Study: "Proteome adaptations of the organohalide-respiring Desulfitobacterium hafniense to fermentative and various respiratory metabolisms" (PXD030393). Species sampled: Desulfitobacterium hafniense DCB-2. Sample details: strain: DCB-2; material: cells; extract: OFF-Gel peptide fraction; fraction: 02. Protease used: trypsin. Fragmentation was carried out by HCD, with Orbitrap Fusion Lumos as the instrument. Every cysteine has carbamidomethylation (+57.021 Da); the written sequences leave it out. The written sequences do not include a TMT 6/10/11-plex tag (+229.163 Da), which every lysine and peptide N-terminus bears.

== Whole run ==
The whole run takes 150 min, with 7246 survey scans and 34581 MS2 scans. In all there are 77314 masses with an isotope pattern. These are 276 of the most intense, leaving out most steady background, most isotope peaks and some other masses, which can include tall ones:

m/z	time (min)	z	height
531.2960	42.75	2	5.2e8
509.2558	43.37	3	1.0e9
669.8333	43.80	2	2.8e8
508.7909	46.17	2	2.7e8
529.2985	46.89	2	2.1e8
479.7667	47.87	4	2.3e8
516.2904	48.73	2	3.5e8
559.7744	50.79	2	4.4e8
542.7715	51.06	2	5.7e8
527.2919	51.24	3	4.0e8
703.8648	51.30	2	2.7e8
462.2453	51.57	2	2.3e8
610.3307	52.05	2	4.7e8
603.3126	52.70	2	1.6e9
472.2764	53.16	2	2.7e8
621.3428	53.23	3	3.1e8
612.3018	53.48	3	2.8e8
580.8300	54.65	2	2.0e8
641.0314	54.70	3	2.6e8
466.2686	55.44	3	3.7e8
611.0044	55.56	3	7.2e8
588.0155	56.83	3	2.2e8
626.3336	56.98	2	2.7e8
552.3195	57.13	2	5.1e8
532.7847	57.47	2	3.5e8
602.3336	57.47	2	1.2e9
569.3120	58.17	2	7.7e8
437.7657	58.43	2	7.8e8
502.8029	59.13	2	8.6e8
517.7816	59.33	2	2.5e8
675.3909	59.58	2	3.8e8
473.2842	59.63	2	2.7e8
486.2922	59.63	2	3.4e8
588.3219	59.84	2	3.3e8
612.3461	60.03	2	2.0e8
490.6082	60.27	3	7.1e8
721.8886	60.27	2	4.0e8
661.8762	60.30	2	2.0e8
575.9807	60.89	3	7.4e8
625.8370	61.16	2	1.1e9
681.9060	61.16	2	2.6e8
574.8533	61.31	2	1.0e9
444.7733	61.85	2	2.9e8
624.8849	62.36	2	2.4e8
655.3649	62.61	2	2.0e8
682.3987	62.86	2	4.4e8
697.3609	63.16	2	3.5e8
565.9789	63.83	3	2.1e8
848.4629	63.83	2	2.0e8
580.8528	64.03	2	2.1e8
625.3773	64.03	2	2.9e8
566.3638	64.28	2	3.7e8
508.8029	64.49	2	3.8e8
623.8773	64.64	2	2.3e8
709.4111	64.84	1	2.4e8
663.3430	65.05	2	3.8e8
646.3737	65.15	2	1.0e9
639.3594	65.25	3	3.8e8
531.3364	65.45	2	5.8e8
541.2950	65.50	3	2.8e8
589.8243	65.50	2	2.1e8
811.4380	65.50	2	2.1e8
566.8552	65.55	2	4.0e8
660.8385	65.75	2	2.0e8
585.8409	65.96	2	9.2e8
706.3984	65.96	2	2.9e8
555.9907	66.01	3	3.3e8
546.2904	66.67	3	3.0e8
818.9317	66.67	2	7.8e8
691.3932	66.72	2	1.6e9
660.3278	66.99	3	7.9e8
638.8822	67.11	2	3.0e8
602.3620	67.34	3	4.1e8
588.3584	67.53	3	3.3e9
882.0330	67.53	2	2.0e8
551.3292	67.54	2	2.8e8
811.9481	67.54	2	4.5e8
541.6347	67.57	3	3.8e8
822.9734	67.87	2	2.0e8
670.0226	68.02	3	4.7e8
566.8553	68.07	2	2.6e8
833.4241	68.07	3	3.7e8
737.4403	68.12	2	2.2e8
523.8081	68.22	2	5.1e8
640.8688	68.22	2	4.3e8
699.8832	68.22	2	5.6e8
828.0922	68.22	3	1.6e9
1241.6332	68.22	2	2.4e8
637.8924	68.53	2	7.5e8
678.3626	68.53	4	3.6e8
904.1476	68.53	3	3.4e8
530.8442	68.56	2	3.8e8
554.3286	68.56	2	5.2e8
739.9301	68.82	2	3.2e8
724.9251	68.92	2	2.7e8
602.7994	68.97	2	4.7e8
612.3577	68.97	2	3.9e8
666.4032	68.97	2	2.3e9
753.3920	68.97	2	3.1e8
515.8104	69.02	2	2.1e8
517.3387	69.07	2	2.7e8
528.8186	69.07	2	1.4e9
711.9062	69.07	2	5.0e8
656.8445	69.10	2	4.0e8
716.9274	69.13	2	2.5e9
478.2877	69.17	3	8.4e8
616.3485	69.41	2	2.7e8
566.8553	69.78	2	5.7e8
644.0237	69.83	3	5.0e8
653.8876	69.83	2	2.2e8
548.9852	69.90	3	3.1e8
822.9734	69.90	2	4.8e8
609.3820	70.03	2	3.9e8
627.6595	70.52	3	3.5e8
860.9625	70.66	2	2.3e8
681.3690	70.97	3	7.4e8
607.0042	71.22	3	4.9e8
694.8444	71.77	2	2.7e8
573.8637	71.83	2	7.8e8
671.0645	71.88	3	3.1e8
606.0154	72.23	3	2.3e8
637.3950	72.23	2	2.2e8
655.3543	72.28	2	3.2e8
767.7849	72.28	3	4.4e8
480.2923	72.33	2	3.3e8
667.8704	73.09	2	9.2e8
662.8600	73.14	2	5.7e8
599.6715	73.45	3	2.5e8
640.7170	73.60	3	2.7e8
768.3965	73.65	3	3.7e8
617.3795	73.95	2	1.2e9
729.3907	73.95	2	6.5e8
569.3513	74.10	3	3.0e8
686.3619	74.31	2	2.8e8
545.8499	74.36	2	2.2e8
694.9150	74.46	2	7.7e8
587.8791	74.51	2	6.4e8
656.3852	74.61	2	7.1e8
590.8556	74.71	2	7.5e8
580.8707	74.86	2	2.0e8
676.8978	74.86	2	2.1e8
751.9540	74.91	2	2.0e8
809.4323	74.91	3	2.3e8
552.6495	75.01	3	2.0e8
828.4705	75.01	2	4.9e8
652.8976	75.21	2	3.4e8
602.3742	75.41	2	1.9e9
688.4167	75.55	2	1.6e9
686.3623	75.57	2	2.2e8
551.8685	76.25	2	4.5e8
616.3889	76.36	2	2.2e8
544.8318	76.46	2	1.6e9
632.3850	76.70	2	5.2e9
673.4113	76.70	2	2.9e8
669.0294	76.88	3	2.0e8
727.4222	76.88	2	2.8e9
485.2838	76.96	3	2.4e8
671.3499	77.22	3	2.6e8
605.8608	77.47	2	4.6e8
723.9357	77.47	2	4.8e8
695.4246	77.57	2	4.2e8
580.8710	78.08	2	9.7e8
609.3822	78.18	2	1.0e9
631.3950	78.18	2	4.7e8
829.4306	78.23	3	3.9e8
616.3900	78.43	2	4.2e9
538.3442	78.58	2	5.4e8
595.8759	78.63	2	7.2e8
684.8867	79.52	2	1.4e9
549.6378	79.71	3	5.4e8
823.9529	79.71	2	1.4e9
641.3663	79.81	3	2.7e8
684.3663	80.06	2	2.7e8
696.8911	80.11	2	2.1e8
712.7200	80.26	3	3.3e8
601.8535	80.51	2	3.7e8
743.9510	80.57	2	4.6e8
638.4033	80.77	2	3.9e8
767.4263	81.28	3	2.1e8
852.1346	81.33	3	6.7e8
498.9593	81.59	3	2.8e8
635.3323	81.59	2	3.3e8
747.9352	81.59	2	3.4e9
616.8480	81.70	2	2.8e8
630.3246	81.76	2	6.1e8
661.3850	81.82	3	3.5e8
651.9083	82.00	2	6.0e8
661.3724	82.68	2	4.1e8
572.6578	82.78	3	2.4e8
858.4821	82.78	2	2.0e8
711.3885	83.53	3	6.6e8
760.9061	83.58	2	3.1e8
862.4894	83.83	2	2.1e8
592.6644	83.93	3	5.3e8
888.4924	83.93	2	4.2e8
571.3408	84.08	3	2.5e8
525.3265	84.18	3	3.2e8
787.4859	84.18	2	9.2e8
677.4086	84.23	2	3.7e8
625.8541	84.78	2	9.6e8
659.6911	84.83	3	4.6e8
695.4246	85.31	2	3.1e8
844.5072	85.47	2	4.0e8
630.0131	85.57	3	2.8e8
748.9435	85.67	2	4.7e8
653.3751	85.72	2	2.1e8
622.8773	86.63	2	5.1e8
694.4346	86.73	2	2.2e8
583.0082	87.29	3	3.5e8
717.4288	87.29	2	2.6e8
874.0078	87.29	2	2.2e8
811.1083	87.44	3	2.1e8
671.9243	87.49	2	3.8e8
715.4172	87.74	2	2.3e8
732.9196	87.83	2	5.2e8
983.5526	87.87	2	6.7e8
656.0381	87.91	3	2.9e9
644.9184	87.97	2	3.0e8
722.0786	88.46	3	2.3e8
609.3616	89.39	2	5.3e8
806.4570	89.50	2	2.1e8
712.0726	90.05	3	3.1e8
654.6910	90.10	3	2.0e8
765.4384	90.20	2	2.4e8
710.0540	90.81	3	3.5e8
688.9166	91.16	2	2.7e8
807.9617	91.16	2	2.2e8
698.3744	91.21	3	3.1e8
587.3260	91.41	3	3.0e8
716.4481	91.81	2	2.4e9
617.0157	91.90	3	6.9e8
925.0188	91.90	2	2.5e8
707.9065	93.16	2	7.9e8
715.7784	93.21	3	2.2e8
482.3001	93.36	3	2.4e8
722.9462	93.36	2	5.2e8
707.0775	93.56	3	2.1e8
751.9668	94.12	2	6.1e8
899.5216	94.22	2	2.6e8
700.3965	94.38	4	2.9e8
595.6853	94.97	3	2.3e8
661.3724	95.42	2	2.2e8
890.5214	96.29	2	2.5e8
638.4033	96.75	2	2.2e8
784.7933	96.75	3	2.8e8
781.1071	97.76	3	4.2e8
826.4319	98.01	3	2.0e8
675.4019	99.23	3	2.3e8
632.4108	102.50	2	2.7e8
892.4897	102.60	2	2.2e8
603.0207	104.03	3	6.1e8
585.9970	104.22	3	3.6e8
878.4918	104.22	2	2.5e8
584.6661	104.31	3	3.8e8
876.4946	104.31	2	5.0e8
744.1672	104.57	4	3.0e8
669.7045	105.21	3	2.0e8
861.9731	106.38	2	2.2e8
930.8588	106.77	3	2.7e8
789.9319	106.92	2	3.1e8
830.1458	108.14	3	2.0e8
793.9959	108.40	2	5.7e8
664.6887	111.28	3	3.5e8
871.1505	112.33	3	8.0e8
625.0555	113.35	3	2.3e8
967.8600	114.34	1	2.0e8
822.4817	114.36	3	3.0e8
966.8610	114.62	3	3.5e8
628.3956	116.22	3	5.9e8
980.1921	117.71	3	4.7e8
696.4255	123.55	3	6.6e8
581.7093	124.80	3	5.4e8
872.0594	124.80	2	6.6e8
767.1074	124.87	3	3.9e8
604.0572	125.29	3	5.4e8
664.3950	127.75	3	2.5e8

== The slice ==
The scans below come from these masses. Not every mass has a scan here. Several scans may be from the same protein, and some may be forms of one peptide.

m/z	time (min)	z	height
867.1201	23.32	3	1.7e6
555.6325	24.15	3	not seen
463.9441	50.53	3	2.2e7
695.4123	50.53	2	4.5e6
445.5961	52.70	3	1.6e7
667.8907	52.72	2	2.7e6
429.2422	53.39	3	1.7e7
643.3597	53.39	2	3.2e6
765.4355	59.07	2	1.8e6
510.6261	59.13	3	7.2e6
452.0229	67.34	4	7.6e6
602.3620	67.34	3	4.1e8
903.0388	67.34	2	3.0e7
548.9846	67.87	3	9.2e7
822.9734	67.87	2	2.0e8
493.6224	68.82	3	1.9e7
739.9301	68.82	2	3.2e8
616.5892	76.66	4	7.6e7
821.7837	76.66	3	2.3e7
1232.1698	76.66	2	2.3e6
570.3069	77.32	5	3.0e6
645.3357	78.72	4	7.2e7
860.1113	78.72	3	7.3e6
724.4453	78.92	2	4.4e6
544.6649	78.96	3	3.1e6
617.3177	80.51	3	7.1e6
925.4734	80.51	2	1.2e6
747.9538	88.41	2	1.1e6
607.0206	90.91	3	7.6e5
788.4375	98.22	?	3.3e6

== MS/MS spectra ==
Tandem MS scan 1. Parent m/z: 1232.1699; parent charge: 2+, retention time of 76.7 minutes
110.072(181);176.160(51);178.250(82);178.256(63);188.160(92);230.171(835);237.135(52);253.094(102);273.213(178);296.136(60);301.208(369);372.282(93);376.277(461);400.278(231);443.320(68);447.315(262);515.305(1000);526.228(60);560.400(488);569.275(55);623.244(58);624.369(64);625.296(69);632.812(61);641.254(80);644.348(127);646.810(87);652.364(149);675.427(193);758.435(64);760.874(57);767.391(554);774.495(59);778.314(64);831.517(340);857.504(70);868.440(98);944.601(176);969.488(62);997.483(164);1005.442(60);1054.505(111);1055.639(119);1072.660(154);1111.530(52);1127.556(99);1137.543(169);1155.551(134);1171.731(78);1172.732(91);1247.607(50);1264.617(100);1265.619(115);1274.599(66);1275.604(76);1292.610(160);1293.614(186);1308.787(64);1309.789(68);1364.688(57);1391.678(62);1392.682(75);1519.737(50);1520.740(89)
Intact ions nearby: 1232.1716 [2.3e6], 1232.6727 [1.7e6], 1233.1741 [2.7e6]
Assignments:
  376.28 y1
  447.32 y2
  560.40 y3
  675.43 y4
  774.50 y5
  831.52 y6
  944.60 y7
  1072.66 y8
  1171.73 y9
  1308.79 y10
  301.21 b1
  400.28 b2
  515.31 b3
  652.36 b4
  767.39 b5
  868.44 b6
  997.48 b7
  1054.51 b8
  1155.55 b9
  1292.61 b10
  646.81 b10²⁺
  1391.68 b11
  1519.74 b12
  1055.64 y8-NH3
  1137.54 b9-H2O
  569.28 b9-H2O²⁺
  1274.60 b10-H2O
  273.21 a1
  372.28 a2
  624.37 a4
  969.49 a7
  1127.56 a9
  1264.62 a10
  237.14 internal HV
  253.09 internal DH
  296.14 internal GTH
  110.07 H immonium
  230.17 whole tag
  1172.73 y9 M+1
  1265.62 a10 M+1
  1275.60 b10-H2O M+1
  1293.61 b10 M+1
  1309.79 y10 M+1
  1392.68 b11 M+1
  1520.74 b12 M+1
Matches:
1. AVDHDTEGTHVQIGVDLAK: 99%

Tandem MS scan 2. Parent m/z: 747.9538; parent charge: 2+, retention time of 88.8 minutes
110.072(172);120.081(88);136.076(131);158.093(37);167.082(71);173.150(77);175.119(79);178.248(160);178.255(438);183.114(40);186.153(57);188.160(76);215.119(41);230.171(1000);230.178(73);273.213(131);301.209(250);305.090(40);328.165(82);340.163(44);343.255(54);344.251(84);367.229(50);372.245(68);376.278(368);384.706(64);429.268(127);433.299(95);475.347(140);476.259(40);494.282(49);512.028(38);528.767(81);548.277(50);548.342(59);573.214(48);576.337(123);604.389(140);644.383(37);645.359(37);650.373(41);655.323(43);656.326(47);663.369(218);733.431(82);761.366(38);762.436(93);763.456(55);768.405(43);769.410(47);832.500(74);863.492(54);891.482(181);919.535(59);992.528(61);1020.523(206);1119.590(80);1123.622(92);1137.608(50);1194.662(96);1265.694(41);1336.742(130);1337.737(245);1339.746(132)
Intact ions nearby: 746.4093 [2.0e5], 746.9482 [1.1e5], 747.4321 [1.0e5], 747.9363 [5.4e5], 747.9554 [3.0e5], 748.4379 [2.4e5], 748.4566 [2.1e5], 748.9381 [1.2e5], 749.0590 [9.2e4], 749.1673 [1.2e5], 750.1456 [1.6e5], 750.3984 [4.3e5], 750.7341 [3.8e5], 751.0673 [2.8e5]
Assignments:
  376.28 y1
  433.30 y2
  494.28 b2
  650.37 b4
  763.46 b5
  136.08 Y immonium
  230.17 whole tag
Matches:
1. YTVGLIADGK: 65%
2. other: 35%
Further peaks fit a co-eluting peptide: AAGFSVEEVK, 2+, precursor 747.94. Ions: b2 372.25, b3 429.27, y2 475.35, b4 576.34, y3 604.39, b5 663.37, y4 733.43, b6 762.44, y5 832.50, b7 891.48, y6 919.54, b8 1020.52, b9 1119.59, y8 1123.62, y9 1194.66

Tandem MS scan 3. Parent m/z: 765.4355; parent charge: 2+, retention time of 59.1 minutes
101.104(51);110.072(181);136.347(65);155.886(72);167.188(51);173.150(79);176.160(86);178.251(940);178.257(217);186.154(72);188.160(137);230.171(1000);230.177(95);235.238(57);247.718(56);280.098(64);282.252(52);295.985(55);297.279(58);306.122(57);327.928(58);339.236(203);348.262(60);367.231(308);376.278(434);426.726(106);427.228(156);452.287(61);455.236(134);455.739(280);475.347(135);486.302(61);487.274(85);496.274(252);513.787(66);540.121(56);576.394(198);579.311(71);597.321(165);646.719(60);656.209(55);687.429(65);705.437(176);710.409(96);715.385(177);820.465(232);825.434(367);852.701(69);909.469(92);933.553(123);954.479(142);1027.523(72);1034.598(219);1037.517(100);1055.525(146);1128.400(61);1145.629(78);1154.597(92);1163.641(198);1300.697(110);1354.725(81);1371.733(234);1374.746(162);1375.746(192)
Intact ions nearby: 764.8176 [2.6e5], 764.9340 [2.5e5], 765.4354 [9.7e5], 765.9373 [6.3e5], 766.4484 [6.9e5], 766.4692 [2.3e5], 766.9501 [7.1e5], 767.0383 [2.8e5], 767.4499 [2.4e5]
Assignments:
  376.28 y1
  475.35 y2
  576.39 y3
  705.44 y4
  820.47 y5
  933.55 y6
  1034.60 y7
  1163.64 y8
  367.23 b1
  496.27 b2
  597.32 b3
  710.41 b4
  825.43 b5
  954.48 b6
  1055.53 b7
  1154.60 b8
  687.43 y4-H2O
  1145.63 y8-H2O
  579.31 b3-H2O
  1037.52 b7-H2O
  339.24 a1
  110.07 H immonium
  230.17 whole tag
Matches:
1. HETIDETVK: 99%

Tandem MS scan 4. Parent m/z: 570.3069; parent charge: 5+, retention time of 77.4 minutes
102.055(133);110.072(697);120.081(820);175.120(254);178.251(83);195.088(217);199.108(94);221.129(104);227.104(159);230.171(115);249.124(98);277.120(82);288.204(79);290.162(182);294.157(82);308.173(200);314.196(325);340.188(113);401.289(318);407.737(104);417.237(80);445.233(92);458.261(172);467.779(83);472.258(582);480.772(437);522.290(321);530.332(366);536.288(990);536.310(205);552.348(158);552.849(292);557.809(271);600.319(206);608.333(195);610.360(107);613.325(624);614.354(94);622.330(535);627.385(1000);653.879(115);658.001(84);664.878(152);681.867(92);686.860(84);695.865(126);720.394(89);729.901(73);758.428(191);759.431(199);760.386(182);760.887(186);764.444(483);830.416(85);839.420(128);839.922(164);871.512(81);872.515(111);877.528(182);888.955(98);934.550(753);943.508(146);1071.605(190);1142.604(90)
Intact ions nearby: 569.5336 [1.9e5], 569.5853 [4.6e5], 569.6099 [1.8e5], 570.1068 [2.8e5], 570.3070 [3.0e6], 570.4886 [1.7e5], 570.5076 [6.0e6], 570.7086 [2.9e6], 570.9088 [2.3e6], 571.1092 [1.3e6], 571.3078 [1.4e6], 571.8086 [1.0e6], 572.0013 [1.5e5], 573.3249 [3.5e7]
Assignments:
  175.12 y1
  288.20 y2
  401.29 y3
  530.33 y4
  627.39 y5
  314.20 y5²⁺
  764.44 y6
  877.53 y7
  934.55 y8
  467.78 y8²⁺
  1071.61 y9
  536.31 y9²⁺
  614.35 y11²⁺
  664.88 y12²⁺
  407.74 b5²⁺
  943.51 b6
  472.26 b6²⁺
  536.29 b7²⁺
  1142.60 b8
  622.33 b9²⁺
  695.87 b10²⁺
  760.39 b11²⁺
  839.42 b13²⁺
  888.96 b14²⁺
  610.36 y5-NH3
  720.39 y13-H2O²⁺
  613.33 b9-H2O²⁺
  686.86 b10-H2O²⁺
  830.42 b13-H2O²⁺
  195.09 internal HG
  199.11 internal PE-CO
  221.13 internal TF-CO
  227.10 internal PE
  249.12 internal TF
  277.12 internal FE
  294.16 internal GVH
  308.17 internal HGL
  340.19 internal PEI
  445.23 internal HGLH
  102.06 E immonium
  110.07 H immonium
  120.08 F immonium
  230.17 whole tag
  760.89 b11²⁺ M+1
  839.92 b13²⁺ M+1
Matches:
1. IREEGEQATFETGVHGLHPEIIR: 99%

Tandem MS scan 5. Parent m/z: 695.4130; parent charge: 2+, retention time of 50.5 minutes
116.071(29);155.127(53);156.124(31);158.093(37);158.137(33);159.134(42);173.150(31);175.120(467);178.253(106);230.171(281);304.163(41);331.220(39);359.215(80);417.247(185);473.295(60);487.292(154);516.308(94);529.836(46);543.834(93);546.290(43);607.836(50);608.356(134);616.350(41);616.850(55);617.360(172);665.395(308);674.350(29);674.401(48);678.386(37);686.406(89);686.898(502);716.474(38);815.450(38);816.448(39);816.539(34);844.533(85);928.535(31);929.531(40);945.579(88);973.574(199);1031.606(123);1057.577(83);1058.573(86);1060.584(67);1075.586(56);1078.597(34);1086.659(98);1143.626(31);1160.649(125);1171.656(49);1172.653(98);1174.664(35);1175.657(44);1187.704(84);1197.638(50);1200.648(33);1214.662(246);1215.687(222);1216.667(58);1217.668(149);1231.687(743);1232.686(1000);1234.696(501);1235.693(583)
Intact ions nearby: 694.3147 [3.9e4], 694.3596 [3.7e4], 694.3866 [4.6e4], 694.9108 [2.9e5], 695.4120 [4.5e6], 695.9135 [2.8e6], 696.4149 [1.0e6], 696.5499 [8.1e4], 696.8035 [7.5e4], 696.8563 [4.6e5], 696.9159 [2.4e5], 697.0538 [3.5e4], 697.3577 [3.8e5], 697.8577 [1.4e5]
Assignments:
  175.12 y1
  304.16 y2
  417.25 y3
  546.29 y4
  674.35 y5
  1031.61 y6
  516.31 y6²⁺
  359.22 b1
  716.47 b2
  844.53 b3
  973.57 b4
  487.29 b4²⁺
  1086.66 b5
  543.83 b5²⁺
  608.36 b6²⁺
  158.09 y1-NH3
  331.22 a1
  816.54 a3
  945.58 a4
  686.41 parent-H2O²⁺
  686.90 parent-NH3²⁺
  230.17 whole tag
Matches:
1. EKQELER: 99%

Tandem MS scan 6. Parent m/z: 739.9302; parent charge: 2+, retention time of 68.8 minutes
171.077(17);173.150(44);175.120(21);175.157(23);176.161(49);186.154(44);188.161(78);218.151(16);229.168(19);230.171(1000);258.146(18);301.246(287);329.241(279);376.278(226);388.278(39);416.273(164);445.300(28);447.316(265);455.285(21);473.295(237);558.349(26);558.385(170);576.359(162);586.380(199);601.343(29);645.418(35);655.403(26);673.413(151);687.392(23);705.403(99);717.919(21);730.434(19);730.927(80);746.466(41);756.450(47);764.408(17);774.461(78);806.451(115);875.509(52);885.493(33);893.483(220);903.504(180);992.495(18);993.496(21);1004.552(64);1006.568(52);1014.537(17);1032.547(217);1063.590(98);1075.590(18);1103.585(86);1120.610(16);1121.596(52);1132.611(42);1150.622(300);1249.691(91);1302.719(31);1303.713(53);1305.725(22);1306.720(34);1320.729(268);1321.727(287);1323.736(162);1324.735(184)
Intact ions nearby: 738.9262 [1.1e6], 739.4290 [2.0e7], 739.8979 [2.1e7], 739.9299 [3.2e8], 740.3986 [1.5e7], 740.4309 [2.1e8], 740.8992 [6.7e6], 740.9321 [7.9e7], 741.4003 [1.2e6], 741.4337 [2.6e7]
Assignments:
  376.28 y1
  447.32 y2
  576.36 y3
  705.40 y4
  806.45 y5
  893.48 y6
  1006.57 y7
  1063.59 y8
  1150.62 y9
  329.24 b1
  416.27 b2
  473.30 b3
  586.38 b4
  673.41 b5
  774.46 b6
  903.50 b7
  1032.55 b8
  1103.59 b9
  558.35 y3-H2O
  687.39 y4-H2O
  1132.61 y9-H2O
  455.29 b3-H2O
  655.40 b5-H2O
  756.45 b6-H2O
  885.49 b7-H2O
  1014.54 b8-H2O
  301.25 a1
  388.28 a2
  445.30 a3
  558.39 a4
  645.42 a5
  746.47 a6
  875.51 a7
  1004.55 a8
  1075.59 a9
  730.93 parent-H2O²⁺
  258.15 internal SGL
  230.17 whole tag
Matches:
1. VSGLSTEEAK: 99%

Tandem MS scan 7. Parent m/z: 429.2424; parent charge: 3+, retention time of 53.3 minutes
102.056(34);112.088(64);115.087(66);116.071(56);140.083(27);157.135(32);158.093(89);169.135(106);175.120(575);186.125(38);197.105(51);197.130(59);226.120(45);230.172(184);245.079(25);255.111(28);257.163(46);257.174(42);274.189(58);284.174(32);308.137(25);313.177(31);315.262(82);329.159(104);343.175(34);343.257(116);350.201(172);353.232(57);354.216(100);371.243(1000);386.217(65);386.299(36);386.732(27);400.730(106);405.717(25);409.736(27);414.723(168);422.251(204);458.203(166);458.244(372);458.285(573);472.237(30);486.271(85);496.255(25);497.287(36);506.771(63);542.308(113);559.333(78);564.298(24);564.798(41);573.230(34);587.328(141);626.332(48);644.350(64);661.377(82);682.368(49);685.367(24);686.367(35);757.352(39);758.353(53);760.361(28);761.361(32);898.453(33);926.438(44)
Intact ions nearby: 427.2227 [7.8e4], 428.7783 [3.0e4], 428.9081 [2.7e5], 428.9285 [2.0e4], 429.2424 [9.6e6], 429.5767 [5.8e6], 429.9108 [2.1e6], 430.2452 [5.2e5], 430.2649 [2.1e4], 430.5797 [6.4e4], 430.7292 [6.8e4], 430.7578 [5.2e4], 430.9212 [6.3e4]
Assignments:
  175.12 y1
  274.19 y2
  371.24 y3
  186.13 y3²⁺
  486.27 y4
  350.20 y6²⁺
  414.72 y7²⁺
  472.24 y8²⁺
  343.26 b1
  458.29 b2
  587.33 b3
  644.35 b4
  400.73 b5²⁺
  458.24 b6²⁺
  506.77 b7²⁺
  158.09 y1-NH3
  257.16 y2-NH3
  353.23 y3-H2O
  354.22 y3-NH3
  313.18 y5-NH3²⁺
  682.37 y6-NH3
  405.72 y7-H2O²⁺
  926.44 y8-NH3
  898.45 b6-NH3
  315.26 a1
  559.33 a3
  169.14 internal PV-CO
  197.13 internal PV
  245.08 internal DE
  329.16 internal GRD
  343.18 internal EGR
  458.20 internal DEGR
  102.06 E immonium
  112.09 R-NH3 immonium
  230.17 whole tag
Matches:
1. IDEGRDPVR: 99%

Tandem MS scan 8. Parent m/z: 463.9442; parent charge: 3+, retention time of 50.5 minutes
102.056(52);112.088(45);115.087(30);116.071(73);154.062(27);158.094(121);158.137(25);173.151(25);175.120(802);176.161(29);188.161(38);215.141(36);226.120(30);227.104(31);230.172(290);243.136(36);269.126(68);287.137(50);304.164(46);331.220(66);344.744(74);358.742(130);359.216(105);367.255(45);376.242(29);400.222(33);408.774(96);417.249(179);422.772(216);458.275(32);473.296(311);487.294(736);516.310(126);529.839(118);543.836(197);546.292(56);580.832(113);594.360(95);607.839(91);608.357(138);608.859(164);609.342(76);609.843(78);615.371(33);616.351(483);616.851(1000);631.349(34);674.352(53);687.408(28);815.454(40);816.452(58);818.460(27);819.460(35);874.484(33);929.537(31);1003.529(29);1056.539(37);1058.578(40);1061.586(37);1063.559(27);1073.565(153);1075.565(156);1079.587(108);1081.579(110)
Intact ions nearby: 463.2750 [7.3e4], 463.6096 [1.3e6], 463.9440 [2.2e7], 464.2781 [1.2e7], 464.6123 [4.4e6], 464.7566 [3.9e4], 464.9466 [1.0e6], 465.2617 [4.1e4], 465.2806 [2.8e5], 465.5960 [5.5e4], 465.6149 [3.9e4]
Same neutral mass as scan 5, at another charge and at about the same time. Recurring here: scan 5's b5²⁺, b6²⁺, y1, y2, y3, y4, y5 and y6²⁺.
Assignments:
  175.12 y1
  304.16 y2
  417.25 y3
  546.29 y4
  674.35 y5
  516.31 y6²⁺
  359.22 b1
  358.74 b2²⁺
  422.77 b3²⁺
  487.29 b4²⁺
  543.84 b5²⁺
  608.36 b6²⁺
  158.09 y1-NH3
  287.14 y2-NH3
  400.22 y3-NH3
  331.22 a1
  215.14 internal EL-CO
  243.14 internal EL
  615.37 internal KQE
  102.06 E immonium
  112.09 R-NH3 immonium
  230.17 whole tag
  608.86 b6²⁺ M+1
Matches:
1. EKQELER: 99%

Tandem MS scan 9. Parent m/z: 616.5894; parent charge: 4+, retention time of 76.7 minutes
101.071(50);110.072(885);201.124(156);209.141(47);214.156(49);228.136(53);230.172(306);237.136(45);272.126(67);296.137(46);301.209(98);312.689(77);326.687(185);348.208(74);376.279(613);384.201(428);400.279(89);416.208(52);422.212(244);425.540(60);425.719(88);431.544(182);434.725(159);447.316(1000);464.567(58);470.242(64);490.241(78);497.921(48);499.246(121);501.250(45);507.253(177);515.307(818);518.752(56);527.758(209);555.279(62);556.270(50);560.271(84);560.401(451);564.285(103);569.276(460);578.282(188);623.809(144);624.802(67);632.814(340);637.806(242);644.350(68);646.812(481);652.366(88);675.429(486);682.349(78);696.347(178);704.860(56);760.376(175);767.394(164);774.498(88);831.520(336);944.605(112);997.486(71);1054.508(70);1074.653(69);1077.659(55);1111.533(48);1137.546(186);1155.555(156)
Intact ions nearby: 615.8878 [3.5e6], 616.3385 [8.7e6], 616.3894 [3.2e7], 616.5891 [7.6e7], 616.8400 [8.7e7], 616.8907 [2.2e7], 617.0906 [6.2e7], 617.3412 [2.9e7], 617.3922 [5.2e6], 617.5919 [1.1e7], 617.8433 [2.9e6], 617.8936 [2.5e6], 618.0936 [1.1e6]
The same neutral mass as scan 1, at another charge and at about the same time. Recurring here: that scan's b10²⁺, y1, y2, y3, y4, y5, y6 and y7.
Assignments:
  376.28 y1
  447.32 y2
  560.40 y3
  675.43 y4
  774.50 y5
  831.52 y6
  944.61 y7
  301.21 b1
  400.28 b2
  515.31 b3
  652.37 b4
  326.69 b4²⁺
  767.39 b5
  384.20 b5²⁺
  434.73 b6²⁺
  997.49 b7
  499.25 b7²⁺
  1054.51 b8
  527.76 b8²⁺
  1155.56 b9
  578.28 b9²⁺
  646.81 b10²⁺
  431.54 b10³⁺
  696.35 b11²⁺
  464.57 b11³⁺
  760.38 b12²⁺
  507.25 b12³⁺
  425.72 b6-H2O²⁺
  490.24 b7-H2O²⁺
  518.75 b8-H2O²⁺
  1137.55 b9-H2O
  569.28 b9-H2O²⁺
  637.81 b10-H2O²⁺
  209.14 internal HV-CO
  228.14 internal VQ
  237.14 internal HV
  272.13 internal GVD
  296.14 internal GTH
  101.07 Q immonium
  110.07 H immonium
  230.17 whole tag
Matches:
1. AVDHDTEGTHVQIGVDLAK: 99%

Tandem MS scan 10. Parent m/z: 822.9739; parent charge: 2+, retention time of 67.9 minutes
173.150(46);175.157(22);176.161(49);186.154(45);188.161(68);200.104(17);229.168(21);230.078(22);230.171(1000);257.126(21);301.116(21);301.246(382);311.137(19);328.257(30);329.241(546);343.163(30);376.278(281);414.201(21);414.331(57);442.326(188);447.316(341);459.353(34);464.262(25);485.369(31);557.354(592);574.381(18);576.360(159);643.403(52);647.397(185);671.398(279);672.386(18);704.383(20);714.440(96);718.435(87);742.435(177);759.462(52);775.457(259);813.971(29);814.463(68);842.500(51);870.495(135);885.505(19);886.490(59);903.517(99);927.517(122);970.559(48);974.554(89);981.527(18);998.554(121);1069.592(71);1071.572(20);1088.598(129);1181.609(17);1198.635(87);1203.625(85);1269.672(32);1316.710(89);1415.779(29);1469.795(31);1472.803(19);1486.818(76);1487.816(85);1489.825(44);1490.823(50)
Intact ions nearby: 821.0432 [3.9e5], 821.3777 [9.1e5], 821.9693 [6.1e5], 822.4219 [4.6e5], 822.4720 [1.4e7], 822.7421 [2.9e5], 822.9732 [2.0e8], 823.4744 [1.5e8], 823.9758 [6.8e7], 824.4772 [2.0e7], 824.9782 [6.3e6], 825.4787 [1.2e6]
Assignments:
  376.28 y1
  447.32 y2
  576.36 y3
  647.40 y4
  718.44 y5
  775.46 y6
  903.52 y7
  974.55 y8
  1088.60 y9
  1203.63 y10
  1316.71 y11
  329.24 b1
  442.33 b2
  557.35 b3
  671.40 b4
  742.44 b5
  870.50 b6
  927.52 b7
  998.55 b8
  1069.59 b9
  1198.64 b10
  1269.67 b11
  885.51 y7-H2O
  886.49 y7-NH3
  1071.57 y9-NH3
  981.53 b8-NH3
  1181.61 b10-NH3
  301.25 a1
  414.33 a2
  643.40 a4
  714.44 a5
  842.50 a6
  970.56 a8
  813.97 parent-H2O²⁺
  814.46 parent-NH3²⁺
  200.10 internal AQ
  230.08 internal DN
  257.13 internal AQG
  301.12 internal DNA
  343.16 internal IDN
  414.20 internal IDNA
  230.17 whole tag
Matches:
1. VIDNAQGAAEAK: 99%

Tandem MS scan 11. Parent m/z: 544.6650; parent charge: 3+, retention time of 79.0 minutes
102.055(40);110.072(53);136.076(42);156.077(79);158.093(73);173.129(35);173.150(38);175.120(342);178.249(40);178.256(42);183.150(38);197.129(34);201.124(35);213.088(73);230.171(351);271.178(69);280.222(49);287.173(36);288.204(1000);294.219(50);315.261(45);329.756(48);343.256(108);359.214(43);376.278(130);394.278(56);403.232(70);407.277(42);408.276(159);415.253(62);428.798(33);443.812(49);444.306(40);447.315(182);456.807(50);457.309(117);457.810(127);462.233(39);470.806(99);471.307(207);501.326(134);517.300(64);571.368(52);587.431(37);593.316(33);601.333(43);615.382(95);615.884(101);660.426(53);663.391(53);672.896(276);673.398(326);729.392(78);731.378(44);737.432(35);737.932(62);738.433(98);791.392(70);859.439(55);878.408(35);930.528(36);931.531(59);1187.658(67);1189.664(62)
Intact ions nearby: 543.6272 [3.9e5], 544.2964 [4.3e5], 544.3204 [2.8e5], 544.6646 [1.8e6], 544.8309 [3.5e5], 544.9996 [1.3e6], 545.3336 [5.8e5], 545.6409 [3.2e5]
Assignments:
  175.12 y1
  288.20 y2
  403.23 y3
  587.43 b1
  294.22 b1²⁺
  408.28 b3²⁺
  457.81 b4²⁺
  501.33 b5²⁺
  615.38 b7²⁺
  672.90 b8²⁺
  158.09 y1-NH3
  271.18 y2-NH3
  102.06 E immonium
  230.17 whole tag
  615.88 b7²⁺ M+1
  673.40 b8²⁺ M+1
Matches:
1. KVEVSIDDIR: 99%

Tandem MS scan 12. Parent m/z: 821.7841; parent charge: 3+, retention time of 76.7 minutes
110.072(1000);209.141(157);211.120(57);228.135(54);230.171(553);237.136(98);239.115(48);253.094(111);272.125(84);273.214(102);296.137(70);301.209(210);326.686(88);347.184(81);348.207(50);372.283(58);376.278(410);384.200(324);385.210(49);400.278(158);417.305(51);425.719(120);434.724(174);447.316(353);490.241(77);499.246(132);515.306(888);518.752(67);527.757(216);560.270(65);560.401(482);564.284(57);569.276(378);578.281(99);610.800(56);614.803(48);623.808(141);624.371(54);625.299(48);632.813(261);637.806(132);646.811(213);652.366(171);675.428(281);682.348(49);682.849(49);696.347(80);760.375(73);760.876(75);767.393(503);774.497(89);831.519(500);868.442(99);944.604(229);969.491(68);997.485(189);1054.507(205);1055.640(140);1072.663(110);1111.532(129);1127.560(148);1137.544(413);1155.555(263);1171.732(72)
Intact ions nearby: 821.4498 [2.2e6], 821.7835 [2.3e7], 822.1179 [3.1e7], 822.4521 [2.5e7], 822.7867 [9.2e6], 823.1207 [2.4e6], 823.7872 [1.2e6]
The same neutral mass as scan 9, in a different charge state and at about the same time. The peaks in common include scan 9's b12²⁺, y1, y2, y3, y4, y5, y6 and y7.
Assignments:
  376.28 y1
  447.32 y2
  560.40 y3
  675.43 y4
  774.50 y5
  831.52 y6
  944.60 y7
  1072.66 y8
  1171.73 y9
  301.21 b1
  400.28 b2
  515.31 b3
  652.37 b4
  326.69 b4²⁺
  767.39 b5
  384.20 b5²⁺
  868.44 b6
  434.72 b6²⁺
  997.49 b7
  499.25 b7²⁺
  1054.51 b8
  527.76 b8²⁺
  1155.56 b9
  578.28 b9²⁺
  646.81 b10²⁺
  696.35 b11²⁺
  760.38 b12²⁺
  1055.64 y8-NH3
  425.72 b6-H2O²⁺
  490.24 b7-H2O²⁺
  518.75 b8-H2O²⁺
  1137.54 b9-H2O
  569.28 b9-H2O²⁺
  637.81 b10-H2O²⁺
  273.21 a1
  372.28 a2
  624.37 a4
  969.49 a7
  1127.56 a9
  209.14 internal HV-CO
  211.12 internal TH-CO
  228.14 internal VQ
  237.14 internal HV
  239.12 internal TH
  253.09 internal DH
  272.13 internal GVD
  296.14 internal GTH
  385.21 internal IGVD
  110.07 H immonium
  230.17 whole tag
  760.88 b12²⁺ M+1
Matches:
1. AVDHDTEGTHVQIGVDLAK: 99%

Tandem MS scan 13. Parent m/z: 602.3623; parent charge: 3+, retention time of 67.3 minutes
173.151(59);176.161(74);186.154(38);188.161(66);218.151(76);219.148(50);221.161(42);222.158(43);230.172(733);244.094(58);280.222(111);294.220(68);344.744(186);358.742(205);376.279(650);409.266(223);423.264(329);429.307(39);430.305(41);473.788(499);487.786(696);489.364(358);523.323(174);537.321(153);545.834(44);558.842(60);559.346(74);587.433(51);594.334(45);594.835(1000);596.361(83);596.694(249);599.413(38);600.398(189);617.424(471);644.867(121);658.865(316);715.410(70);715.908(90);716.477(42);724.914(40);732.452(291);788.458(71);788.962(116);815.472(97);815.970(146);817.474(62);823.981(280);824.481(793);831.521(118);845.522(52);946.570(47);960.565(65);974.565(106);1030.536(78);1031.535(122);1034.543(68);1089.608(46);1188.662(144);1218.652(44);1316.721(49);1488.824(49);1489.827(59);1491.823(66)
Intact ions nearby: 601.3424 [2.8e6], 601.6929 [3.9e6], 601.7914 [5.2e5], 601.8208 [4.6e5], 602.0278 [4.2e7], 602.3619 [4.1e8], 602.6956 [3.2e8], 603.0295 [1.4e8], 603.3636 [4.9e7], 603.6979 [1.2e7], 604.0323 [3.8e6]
Assignments:
  376.28 y1
  489.36 y2
  617.42 y3
  732.45 y4
  831.52 y5
  960.57 y6
  1089.61 y7
  1218.65 y8
  587.43 b1
  294.22 b1²⁺
  716.48 b2
  358.74 b2²⁺
  845.52 b3
  423.26 b3²⁺
  974.57 b4
  487.79 b4²⁺
  537.32 b5²⁺
  1188.66 b6
  594.84 b6²⁺
  1316.72 b7
  658.87 b7²⁺
  715.41 b8²⁺
  599.41 y3-H2O
  600.40 y3-NH3
  946.57 a4
  596.36 parent-H2O³⁺
  596.69 parent-NH3³⁺
  244.09 internal DQ
  230.17 whole tag
  715.91 b8²⁺ M+1
Matches:
1. KEEEVDQLK: 99%

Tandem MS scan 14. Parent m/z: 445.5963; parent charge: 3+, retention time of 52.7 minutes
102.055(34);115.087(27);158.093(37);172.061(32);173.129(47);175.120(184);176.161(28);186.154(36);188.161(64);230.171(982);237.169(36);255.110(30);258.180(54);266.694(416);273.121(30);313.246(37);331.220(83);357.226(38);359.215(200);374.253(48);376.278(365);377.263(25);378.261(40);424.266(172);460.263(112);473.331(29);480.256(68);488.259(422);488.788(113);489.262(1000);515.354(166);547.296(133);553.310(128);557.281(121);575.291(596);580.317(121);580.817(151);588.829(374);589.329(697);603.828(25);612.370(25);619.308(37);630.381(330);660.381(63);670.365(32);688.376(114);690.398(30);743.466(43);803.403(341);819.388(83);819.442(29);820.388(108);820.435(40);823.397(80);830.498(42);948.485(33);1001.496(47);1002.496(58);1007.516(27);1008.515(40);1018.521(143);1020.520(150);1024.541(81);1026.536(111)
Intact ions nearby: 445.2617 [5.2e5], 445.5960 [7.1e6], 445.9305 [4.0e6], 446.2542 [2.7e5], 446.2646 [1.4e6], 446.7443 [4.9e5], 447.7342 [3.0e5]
Assignments:
  376.28 y1
  266.69 y2²⁺
  424.27 y5²⁺
  488.79 y6²⁺
  359.22 b1
  488.26 b2
  575.29 b3
  688.38 b4
  803.40 b5
  480.26 b6²⁺
  515.35 y2-NH3
  258.18 y2-NH3²⁺
  630.38 y3-NH3
  743.47 y4-NH3
  830.50 y5-NH3
  557.28 b3-H2O
  670.37 b4-H2O
  331.22 a1
  460.26 a2
  547.30 a3
  660.38 a4
  102.06 E immonium
  230.17 whole tag
Matches:
1. EESLDRK: 99%

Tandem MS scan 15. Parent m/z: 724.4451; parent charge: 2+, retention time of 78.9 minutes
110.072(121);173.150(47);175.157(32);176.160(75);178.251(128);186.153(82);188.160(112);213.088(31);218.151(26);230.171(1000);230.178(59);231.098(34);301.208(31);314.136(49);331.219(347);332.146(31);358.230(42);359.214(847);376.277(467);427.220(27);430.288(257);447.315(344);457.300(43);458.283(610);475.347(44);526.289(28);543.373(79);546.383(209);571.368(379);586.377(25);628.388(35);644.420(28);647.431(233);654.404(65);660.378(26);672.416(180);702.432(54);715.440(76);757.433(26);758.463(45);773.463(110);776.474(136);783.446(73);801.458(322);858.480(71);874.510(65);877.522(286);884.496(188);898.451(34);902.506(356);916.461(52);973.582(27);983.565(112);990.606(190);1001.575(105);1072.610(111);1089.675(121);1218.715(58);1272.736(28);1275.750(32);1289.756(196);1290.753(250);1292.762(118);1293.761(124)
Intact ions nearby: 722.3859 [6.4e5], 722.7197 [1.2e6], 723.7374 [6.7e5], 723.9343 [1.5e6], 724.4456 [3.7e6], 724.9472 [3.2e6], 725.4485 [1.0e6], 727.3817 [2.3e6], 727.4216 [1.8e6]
Assignments:
  376.28 y1
  447.32 y2
  546.38 y3
  647.43 y4
  776.47 y5
  877.52 y6
  990.61 y7
  1089.68 y8
  359.21 b1
  458.28 b2
  571.37 b3
  672.42 b4
  801.46 b5
  902.51 b6
  1001.58 b7
  1072.61 b8
  758.46 y5-H2O
  973.58 y7-NH3
  654.40 b4-H2O
  783.45 b5-H2O
  884.50 b6-H2O
  983.57 b7-H2O
  331.22 a1
  430.29 a2
  543.37 a3
  644.42 a4
  773.46 a5
  874.51 a6
  715.44 parent-H2O²⁺
  213.09 internal TQ[Deamidated]-H2O
  231.10 internal TQ[Deamidated]
  314.14 internal TQ[Deamidated]T-H2O
  332.15 internal TQ[Deamidated]T
  230.17 whole tag
Matches:
1. EVLTQ[Deamidated]TVAK: 99%

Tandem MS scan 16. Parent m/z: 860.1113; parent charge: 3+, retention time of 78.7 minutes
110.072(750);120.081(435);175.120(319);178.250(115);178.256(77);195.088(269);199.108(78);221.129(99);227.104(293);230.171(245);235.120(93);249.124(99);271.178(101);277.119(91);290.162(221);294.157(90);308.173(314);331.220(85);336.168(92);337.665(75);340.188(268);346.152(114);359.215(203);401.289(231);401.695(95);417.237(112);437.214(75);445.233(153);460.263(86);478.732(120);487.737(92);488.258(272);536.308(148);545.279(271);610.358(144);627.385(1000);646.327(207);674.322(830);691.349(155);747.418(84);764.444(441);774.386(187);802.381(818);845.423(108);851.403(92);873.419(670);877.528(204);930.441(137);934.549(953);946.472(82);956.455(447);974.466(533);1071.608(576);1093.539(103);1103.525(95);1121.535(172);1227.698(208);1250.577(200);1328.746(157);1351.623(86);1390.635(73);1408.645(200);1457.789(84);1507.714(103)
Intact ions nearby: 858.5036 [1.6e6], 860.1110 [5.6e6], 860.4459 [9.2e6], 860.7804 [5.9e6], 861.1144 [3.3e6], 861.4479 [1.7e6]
Against scan 4, the neutral mass is about 269.19 Da lighter. The peaks in common include that scan's y1, y3, y5, y6, y7, y8, y9 and y9²⁺. Shifted by that mass: scan 4's b6 to 674.32 (b4 here), b8 to 873.42 (b6 here).
Assignments:
  175.12 y1
  401.29 y3
  627.39 y5
  764.44 y6
  877.53 y7
  934.55 y8
  1071.61 y9
  536.31 y9²⁺
  1227.70 y11
  1328.75 y12
  1457.79 y13
  359.22 b1
  488.26 b2
  545.28 b3
  674.32 b4
  802.38 b5
  873.42 b6
  974.47 b7
  1121.54 b8
  1250.58 b9
  1351.62 b10
  1408.65 b11
  1507.71 b12
  851.40 b14²⁺
  271.18 y2-NH3
  610.36 y5-NH3
  747.42 y6-NH3
  956.46 b7-H2O
  1103.53 b8-H2O
  1390.64 b11-H2O
  331.22 a1
  460.26 a2
  646.33 a4
  774.39 a5
  845.42 a6
  946.47 a7
  1093.54 a8
  195.09 internal HG
  199.11 internal PE-CO
  221.13 internal TF-CO
  227.10 internal PE
  235.12 internal HP
  249.12 internal TF
  277.12 internal FE
  294.16 internal GVH
  308.17 internal HGL
  340.19 internal PEI
  445.23 internal HGLH
  110.07 H immonium
  120.08 F immonium
  230.17 whole tag
Matches:
1. EEGEQATFETGVHGLHPEIIR: 99%

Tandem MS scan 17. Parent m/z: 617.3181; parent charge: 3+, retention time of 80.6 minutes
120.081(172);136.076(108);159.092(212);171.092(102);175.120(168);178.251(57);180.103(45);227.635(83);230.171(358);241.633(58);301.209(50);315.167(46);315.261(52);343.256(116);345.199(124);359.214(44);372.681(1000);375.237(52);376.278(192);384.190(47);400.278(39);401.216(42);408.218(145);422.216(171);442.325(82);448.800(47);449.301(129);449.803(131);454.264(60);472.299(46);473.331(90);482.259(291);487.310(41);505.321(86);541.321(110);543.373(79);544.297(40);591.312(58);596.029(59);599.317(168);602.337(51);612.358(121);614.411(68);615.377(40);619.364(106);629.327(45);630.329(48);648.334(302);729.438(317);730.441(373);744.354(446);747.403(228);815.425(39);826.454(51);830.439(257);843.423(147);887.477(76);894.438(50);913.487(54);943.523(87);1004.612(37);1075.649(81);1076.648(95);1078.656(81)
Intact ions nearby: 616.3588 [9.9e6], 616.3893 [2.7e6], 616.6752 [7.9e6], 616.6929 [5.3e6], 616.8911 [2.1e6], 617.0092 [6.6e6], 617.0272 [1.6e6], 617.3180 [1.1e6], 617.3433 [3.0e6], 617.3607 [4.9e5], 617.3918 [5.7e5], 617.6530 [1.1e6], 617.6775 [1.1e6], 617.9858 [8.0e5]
Assignments:
  175.12 y1
  375.24 y3
  591.31 y5
  648.33 y6
  747.40 y7
  894.44 y8
  345.20 b1
  482.26 b2
  241.63 b2²⁺
  629.33 b3
  315.17 b3²⁺
  744.35 b4
  372.68 b4²⁺
  843.42 b5
  422.22 b5²⁺
  830.44 y8-CH4SO
  943.52 y9-CH4SO
  454.26 a2
  815.43 a5
  120.08 F immonium
  230.17 whole tag
Matches:
1. DHFDVIM[Oxidation]VGSETVR: 99%

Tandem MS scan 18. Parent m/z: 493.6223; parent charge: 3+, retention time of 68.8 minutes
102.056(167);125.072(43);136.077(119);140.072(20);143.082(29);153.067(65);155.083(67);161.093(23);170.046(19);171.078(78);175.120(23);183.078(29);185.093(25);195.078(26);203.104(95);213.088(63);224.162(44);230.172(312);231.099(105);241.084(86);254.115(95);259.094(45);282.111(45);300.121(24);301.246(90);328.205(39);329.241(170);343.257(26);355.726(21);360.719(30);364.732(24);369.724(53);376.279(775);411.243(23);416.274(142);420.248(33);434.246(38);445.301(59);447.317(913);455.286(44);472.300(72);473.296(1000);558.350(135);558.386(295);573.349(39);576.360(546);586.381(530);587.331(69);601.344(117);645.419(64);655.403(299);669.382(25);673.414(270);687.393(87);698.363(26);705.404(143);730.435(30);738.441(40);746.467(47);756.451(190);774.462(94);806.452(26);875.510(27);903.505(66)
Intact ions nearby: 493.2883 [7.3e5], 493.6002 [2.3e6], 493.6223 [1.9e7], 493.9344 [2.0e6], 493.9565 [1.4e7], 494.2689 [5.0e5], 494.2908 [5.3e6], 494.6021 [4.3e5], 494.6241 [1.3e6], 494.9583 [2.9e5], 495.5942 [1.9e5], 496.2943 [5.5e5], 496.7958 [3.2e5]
The same neutral mass as scan 6, in a different charge state and at about the same time. Recurring here: that scan's b5, b6, b7, y1, y2, y3, y4 and y5.
Assignments:
  376.28 y1
  447.32 y2
  224.16 y2²⁺
  576.36 y3
  705.40 y4
  806.45 y5
  329.24 b1
  416.27 b2
  473.30 b3
  586.38 b4
  673.41 b5
  774.46 b6
  903.51 b7
  558.35 y3-H2O
  687.39 y4-H2O
  455.29 b3-H2O
  655.40 b5-H2O
  756.45 b6-H2O
  301.25 a1
  445.30 a3
  558.39 a4
  645.42 a5
  746.47 a6
  875.51 a7
  203.10 internal TE-CO
  213.09 internal TE-H2O
  231.10 internal TE
  241.08 internal EE-H2O
  259.09 internal EE
  102.06 E immonium
  230.17 whole tag
Matches:
1. VSGLSTEEAK: 99%

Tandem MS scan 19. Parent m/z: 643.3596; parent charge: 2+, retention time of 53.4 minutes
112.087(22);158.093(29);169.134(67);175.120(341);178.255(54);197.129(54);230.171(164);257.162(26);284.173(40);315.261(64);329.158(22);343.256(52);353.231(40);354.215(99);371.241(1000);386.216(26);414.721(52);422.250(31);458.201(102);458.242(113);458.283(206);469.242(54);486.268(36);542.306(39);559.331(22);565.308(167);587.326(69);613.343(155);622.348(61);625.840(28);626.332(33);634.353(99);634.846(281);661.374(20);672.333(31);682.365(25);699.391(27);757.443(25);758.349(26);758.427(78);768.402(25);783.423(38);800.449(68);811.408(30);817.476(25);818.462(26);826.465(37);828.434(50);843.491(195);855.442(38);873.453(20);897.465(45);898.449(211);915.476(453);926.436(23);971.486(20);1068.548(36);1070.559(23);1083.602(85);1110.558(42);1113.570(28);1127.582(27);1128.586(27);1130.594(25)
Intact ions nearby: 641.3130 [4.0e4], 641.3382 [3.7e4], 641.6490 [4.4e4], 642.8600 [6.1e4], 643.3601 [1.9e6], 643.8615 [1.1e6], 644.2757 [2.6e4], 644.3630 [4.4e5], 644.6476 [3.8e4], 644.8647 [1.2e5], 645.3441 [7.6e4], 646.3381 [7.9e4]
The same neutral mass as scan 7, at another charge and at about the same time. The peaks in common include that scan's b1, b2, b3, b6²⁺, y1, y3, y4 and y7²⁺.
Assignments:
  175.12 y1
  371.24 y3
  486.27 y4
  699.39 y6
  828.43 y7
  414.72 y7²⁺
  343.26 b1
  458.28 b2
  587.33 b3
  800.45 b5
  915.48 b6
  458.24 b6²⁺
  158.09 y1-NH3
  257.16 y2-NH3
  353.23 y3-H2O
  354.22 y3-NH3
  469.24 y4-NH3
  682.37 y6-NH3
  811.41 y7-NH3
  926.44 y8-NH3
  626.33 b4-H2O
  783.42 b5-NH3
  897.47 b6-H2O
  898.45 b6-NH3
  315.26 a1
  559.33 a3
  634.35 parent-H2O²⁺
  634.85 parent-NH3²⁺
  169.13 internal PV-CO
  197.13 internal PV
  329.16 internal GRD
  458.20 internal DEGR
  112.09 R-NH3 immonium
  230.17 whole tag
Matches:
1. IDEGRDPVR: 99%

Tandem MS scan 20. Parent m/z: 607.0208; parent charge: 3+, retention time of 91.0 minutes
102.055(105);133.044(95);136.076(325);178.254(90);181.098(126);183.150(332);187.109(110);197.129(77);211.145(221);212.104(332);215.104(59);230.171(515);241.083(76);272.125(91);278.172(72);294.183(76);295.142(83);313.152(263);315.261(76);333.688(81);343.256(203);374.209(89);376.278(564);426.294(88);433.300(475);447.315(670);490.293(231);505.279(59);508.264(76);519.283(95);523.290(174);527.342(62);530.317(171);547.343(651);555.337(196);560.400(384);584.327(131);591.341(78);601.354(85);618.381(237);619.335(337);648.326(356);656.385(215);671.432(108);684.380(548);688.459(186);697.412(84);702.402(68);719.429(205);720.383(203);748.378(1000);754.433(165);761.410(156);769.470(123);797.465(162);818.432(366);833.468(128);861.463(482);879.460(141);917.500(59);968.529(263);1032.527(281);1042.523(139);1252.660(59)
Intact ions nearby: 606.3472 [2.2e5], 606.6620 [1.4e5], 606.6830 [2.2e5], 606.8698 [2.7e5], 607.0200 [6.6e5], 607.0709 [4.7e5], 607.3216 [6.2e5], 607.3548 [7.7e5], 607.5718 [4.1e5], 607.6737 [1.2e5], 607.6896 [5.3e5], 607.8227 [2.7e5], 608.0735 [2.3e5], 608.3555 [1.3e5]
Assignments:
  376.28 y1
  447.32 y2
  560.40 y3
  688.46 y4
  519.28 b3
  648.33 b4
  761.41 b5
  818.43 b6
  917.50 b7
  1032.53 b8
  671.43 y4-NH3
  584.33 b4-CH4SO
  697.41 b5-CH4SO
  754.43 b6-CH4SO
  968.53 b8-CH4SO
  272.13 internal AAE
  102.06 E immonium
  230.17 whole tag
Matches:
1. M[Oxidation]AAELGVDVQLAK: 99%

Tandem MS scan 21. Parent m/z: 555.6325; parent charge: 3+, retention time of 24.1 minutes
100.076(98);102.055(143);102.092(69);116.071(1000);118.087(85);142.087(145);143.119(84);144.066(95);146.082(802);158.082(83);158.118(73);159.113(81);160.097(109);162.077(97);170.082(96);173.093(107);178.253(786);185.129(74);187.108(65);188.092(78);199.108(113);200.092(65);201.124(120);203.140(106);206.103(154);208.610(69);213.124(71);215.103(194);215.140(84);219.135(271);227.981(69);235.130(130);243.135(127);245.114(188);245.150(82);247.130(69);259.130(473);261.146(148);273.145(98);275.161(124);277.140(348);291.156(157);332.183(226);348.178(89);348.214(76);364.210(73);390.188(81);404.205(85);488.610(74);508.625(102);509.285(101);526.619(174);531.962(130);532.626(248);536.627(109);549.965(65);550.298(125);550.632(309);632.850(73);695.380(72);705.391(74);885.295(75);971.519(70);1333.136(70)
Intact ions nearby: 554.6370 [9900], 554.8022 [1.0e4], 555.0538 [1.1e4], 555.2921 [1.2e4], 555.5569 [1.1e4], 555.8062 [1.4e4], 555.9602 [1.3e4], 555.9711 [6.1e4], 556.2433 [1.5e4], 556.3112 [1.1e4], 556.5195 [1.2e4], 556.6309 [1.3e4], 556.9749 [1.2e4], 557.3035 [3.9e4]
Assignments: none made
Matches: unidentified

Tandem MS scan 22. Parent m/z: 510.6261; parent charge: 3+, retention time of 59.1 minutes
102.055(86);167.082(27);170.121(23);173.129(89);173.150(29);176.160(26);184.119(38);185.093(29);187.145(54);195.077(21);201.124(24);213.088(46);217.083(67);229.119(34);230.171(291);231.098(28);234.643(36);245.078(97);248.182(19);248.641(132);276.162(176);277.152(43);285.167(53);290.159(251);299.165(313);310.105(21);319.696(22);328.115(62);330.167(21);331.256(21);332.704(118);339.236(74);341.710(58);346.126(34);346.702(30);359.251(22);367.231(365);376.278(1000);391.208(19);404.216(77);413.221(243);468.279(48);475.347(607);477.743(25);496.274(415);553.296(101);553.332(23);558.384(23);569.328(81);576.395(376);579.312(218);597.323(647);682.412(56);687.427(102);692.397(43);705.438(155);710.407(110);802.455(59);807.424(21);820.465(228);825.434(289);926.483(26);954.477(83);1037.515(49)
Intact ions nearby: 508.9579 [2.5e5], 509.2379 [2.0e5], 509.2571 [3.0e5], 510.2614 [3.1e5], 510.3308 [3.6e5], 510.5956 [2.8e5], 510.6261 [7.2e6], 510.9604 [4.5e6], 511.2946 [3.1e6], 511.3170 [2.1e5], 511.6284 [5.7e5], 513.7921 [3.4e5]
Same neutral mass as scan 3, at another charge and at about the same time. Shared peaks include that scan's b4, b5, b6, y1, y2, y3, y4 and y5.
Assignments:
  376.28 y1
  475.35 y2
  576.40 y3
  705.44 y4
  820.47 y5
  367.23 b1
  184.12 b1²⁺
  496.27 b2
  248.64 b2²⁺
  597.32 b3
  299.17 b3²⁺
  710.41 b4
  825.43 b5
  413.22 b5²⁺
  954.48 b6
  477.74 b6²⁺
  359.25 y1-NH3
  558.38 y3-H2O
  687.43 y4-H2O
  802.46 y5-H2O
  579.31 b3-H2O
  290.16 b3-H2O²⁺
  692.40 b4-H2O
  346.70 b4-H2O²⁺
  807.42 b5-H2O
  404.22 b5-H2O²⁺
  1037.52 b7-H2O
  339.24 a1
  468.28 a2
  569.33 a3
  682.41 a4
  926.48 a6
  173.13 internal TV-CO
  201.12 internal TV
  213.09 internal ET-H2O
  217.08 internal DE-CO
  229.12 internal ID
  231.10 internal ET
  245.08 internal DE
  328.12 internal DET-H2O
  330.17 internal TID
  346.13 internal DET
  102.06 E immonium
  230.17 whole tag
Matches:
1. HETIDETVK: 99%

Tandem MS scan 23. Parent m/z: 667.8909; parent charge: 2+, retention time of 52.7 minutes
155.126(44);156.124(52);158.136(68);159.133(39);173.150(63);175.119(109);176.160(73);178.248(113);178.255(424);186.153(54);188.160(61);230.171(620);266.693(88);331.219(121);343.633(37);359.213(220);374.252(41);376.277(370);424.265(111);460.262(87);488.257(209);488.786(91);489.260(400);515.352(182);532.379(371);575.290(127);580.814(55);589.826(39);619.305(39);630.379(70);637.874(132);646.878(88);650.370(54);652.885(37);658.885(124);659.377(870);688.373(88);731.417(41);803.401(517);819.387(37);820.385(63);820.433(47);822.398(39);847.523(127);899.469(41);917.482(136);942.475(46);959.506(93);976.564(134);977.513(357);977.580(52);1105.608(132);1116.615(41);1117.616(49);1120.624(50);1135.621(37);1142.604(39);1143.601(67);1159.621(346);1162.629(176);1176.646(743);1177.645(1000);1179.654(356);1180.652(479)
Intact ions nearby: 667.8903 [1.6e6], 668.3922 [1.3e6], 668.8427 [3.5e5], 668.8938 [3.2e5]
Same neutral mass as scan 14, in a different charge state and at about the same time. The peaks in common include that scan's b1, b2, b3, b4, b5, y1, y5²⁺ and y6²⁺.
Assignments:
  376.28 y1
  532.38 y2
  847.52 y5
  424.27 y5²⁺
  976.56 y6
  488.79 y6²⁺
  359.21 b1
  488.26 b2
  575.29 b3
  688.37 b4
  803.40 b5
  959.51 b6
  515.35 y2-NH3
  630.38 y3-NH3
  942.48 b6-NH3
  331.22 a1
  460.26 a2
  658.89 parent-H2O²⁺
  659.38 parent-NH3²⁺
  230.17 whole tag
Matches:
1. EESLDRK: 98%

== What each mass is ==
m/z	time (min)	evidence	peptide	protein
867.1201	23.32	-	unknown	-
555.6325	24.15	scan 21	unknown	-
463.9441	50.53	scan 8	EKQELER	rny
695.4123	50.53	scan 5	EKQELER	rny
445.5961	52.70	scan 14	EESLDRK	rny
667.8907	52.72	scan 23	EESLDRK	rny
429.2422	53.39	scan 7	IDEGRDPVR	Riboflavin biosynthesis protein RibD (B8FXB3)
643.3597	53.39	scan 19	IDEGRDPVR	Riboflavin biosynthesis protein RibD (B8FXB3)
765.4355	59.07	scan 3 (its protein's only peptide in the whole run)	HETIDETVK	Integral membrane protein (B8G2C0) (rests on one peptide)
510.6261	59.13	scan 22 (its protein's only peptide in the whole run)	HETIDETVK	Integral membrane protein (B8G2C0) (rests on one peptide)
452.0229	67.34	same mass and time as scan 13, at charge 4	KEEEVDQLK	rny
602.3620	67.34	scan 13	KEEEVDQLK	rny
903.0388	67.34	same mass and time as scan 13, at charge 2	KEEEVDQLK	rny
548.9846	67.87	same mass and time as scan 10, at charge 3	VIDNAQGAAEAK	rny
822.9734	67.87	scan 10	VIDNAQGAAEAK	rny
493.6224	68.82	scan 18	VSGLSTEEAK	rny
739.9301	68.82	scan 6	VSGLSTEEAK	rny
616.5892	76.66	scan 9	AVDHDTEGTHVQIGVDLAK	rny
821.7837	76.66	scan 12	AVDHDTEGTHVQIGVDLAK	rny
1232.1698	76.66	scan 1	AVDHDTEGTHVQIGVDLAK	rny
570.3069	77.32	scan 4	IREEGEQATFETGVHGLHPEIIR	rny
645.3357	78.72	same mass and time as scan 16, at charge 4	EEGEQATFETGVHGLHPEIIR	rny
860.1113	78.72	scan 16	EEGEQATFETGVHGLHPEIIR	rny
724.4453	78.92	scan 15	EVLTQ[Deamidated]TVAK	rny
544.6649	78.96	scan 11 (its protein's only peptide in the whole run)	KVEVSIDDIR	t-SNARE coiled-coil homology domain-containing protein (B8FTX6) (rests on one peptide)
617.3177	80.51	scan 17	DHFDVIM[Oxidation]VGSETVR	Riboflavin biosynthesis protein RibD (B8FXB3)
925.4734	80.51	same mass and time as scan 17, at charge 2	DHFDVIM[Oxidation]VGSETVR	Riboflavin biosynthesis protein RibD (B8FXB3)
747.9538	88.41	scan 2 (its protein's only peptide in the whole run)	YTVGLIADGK (uncertain)	Uncharacterized protein (B8FXC8), if the peptide is right (rests on one peptide)
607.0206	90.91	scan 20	M[Oxidation]AAELGVDVQLAK	rny
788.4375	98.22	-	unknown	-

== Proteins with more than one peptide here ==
- Scans 1, 4, 5, 6, 8, 9, 10, 12, 13, 14, 15, 16, 18, 20 and 23: 10 peptides of Ribonuclease Y (rny, Q24W62). These scans cover residues 54-65, 106-112, 126-160, 303-325, 354-366 and 377-395 of its 524 residues.
- Scans 7, 17 and 19: 2 peptides of Riboflavin biosynthesis protein RibD (Dhaf_2808, B8FXB3). These scans cover residues 186-199 and 209-217 of its 365 residues.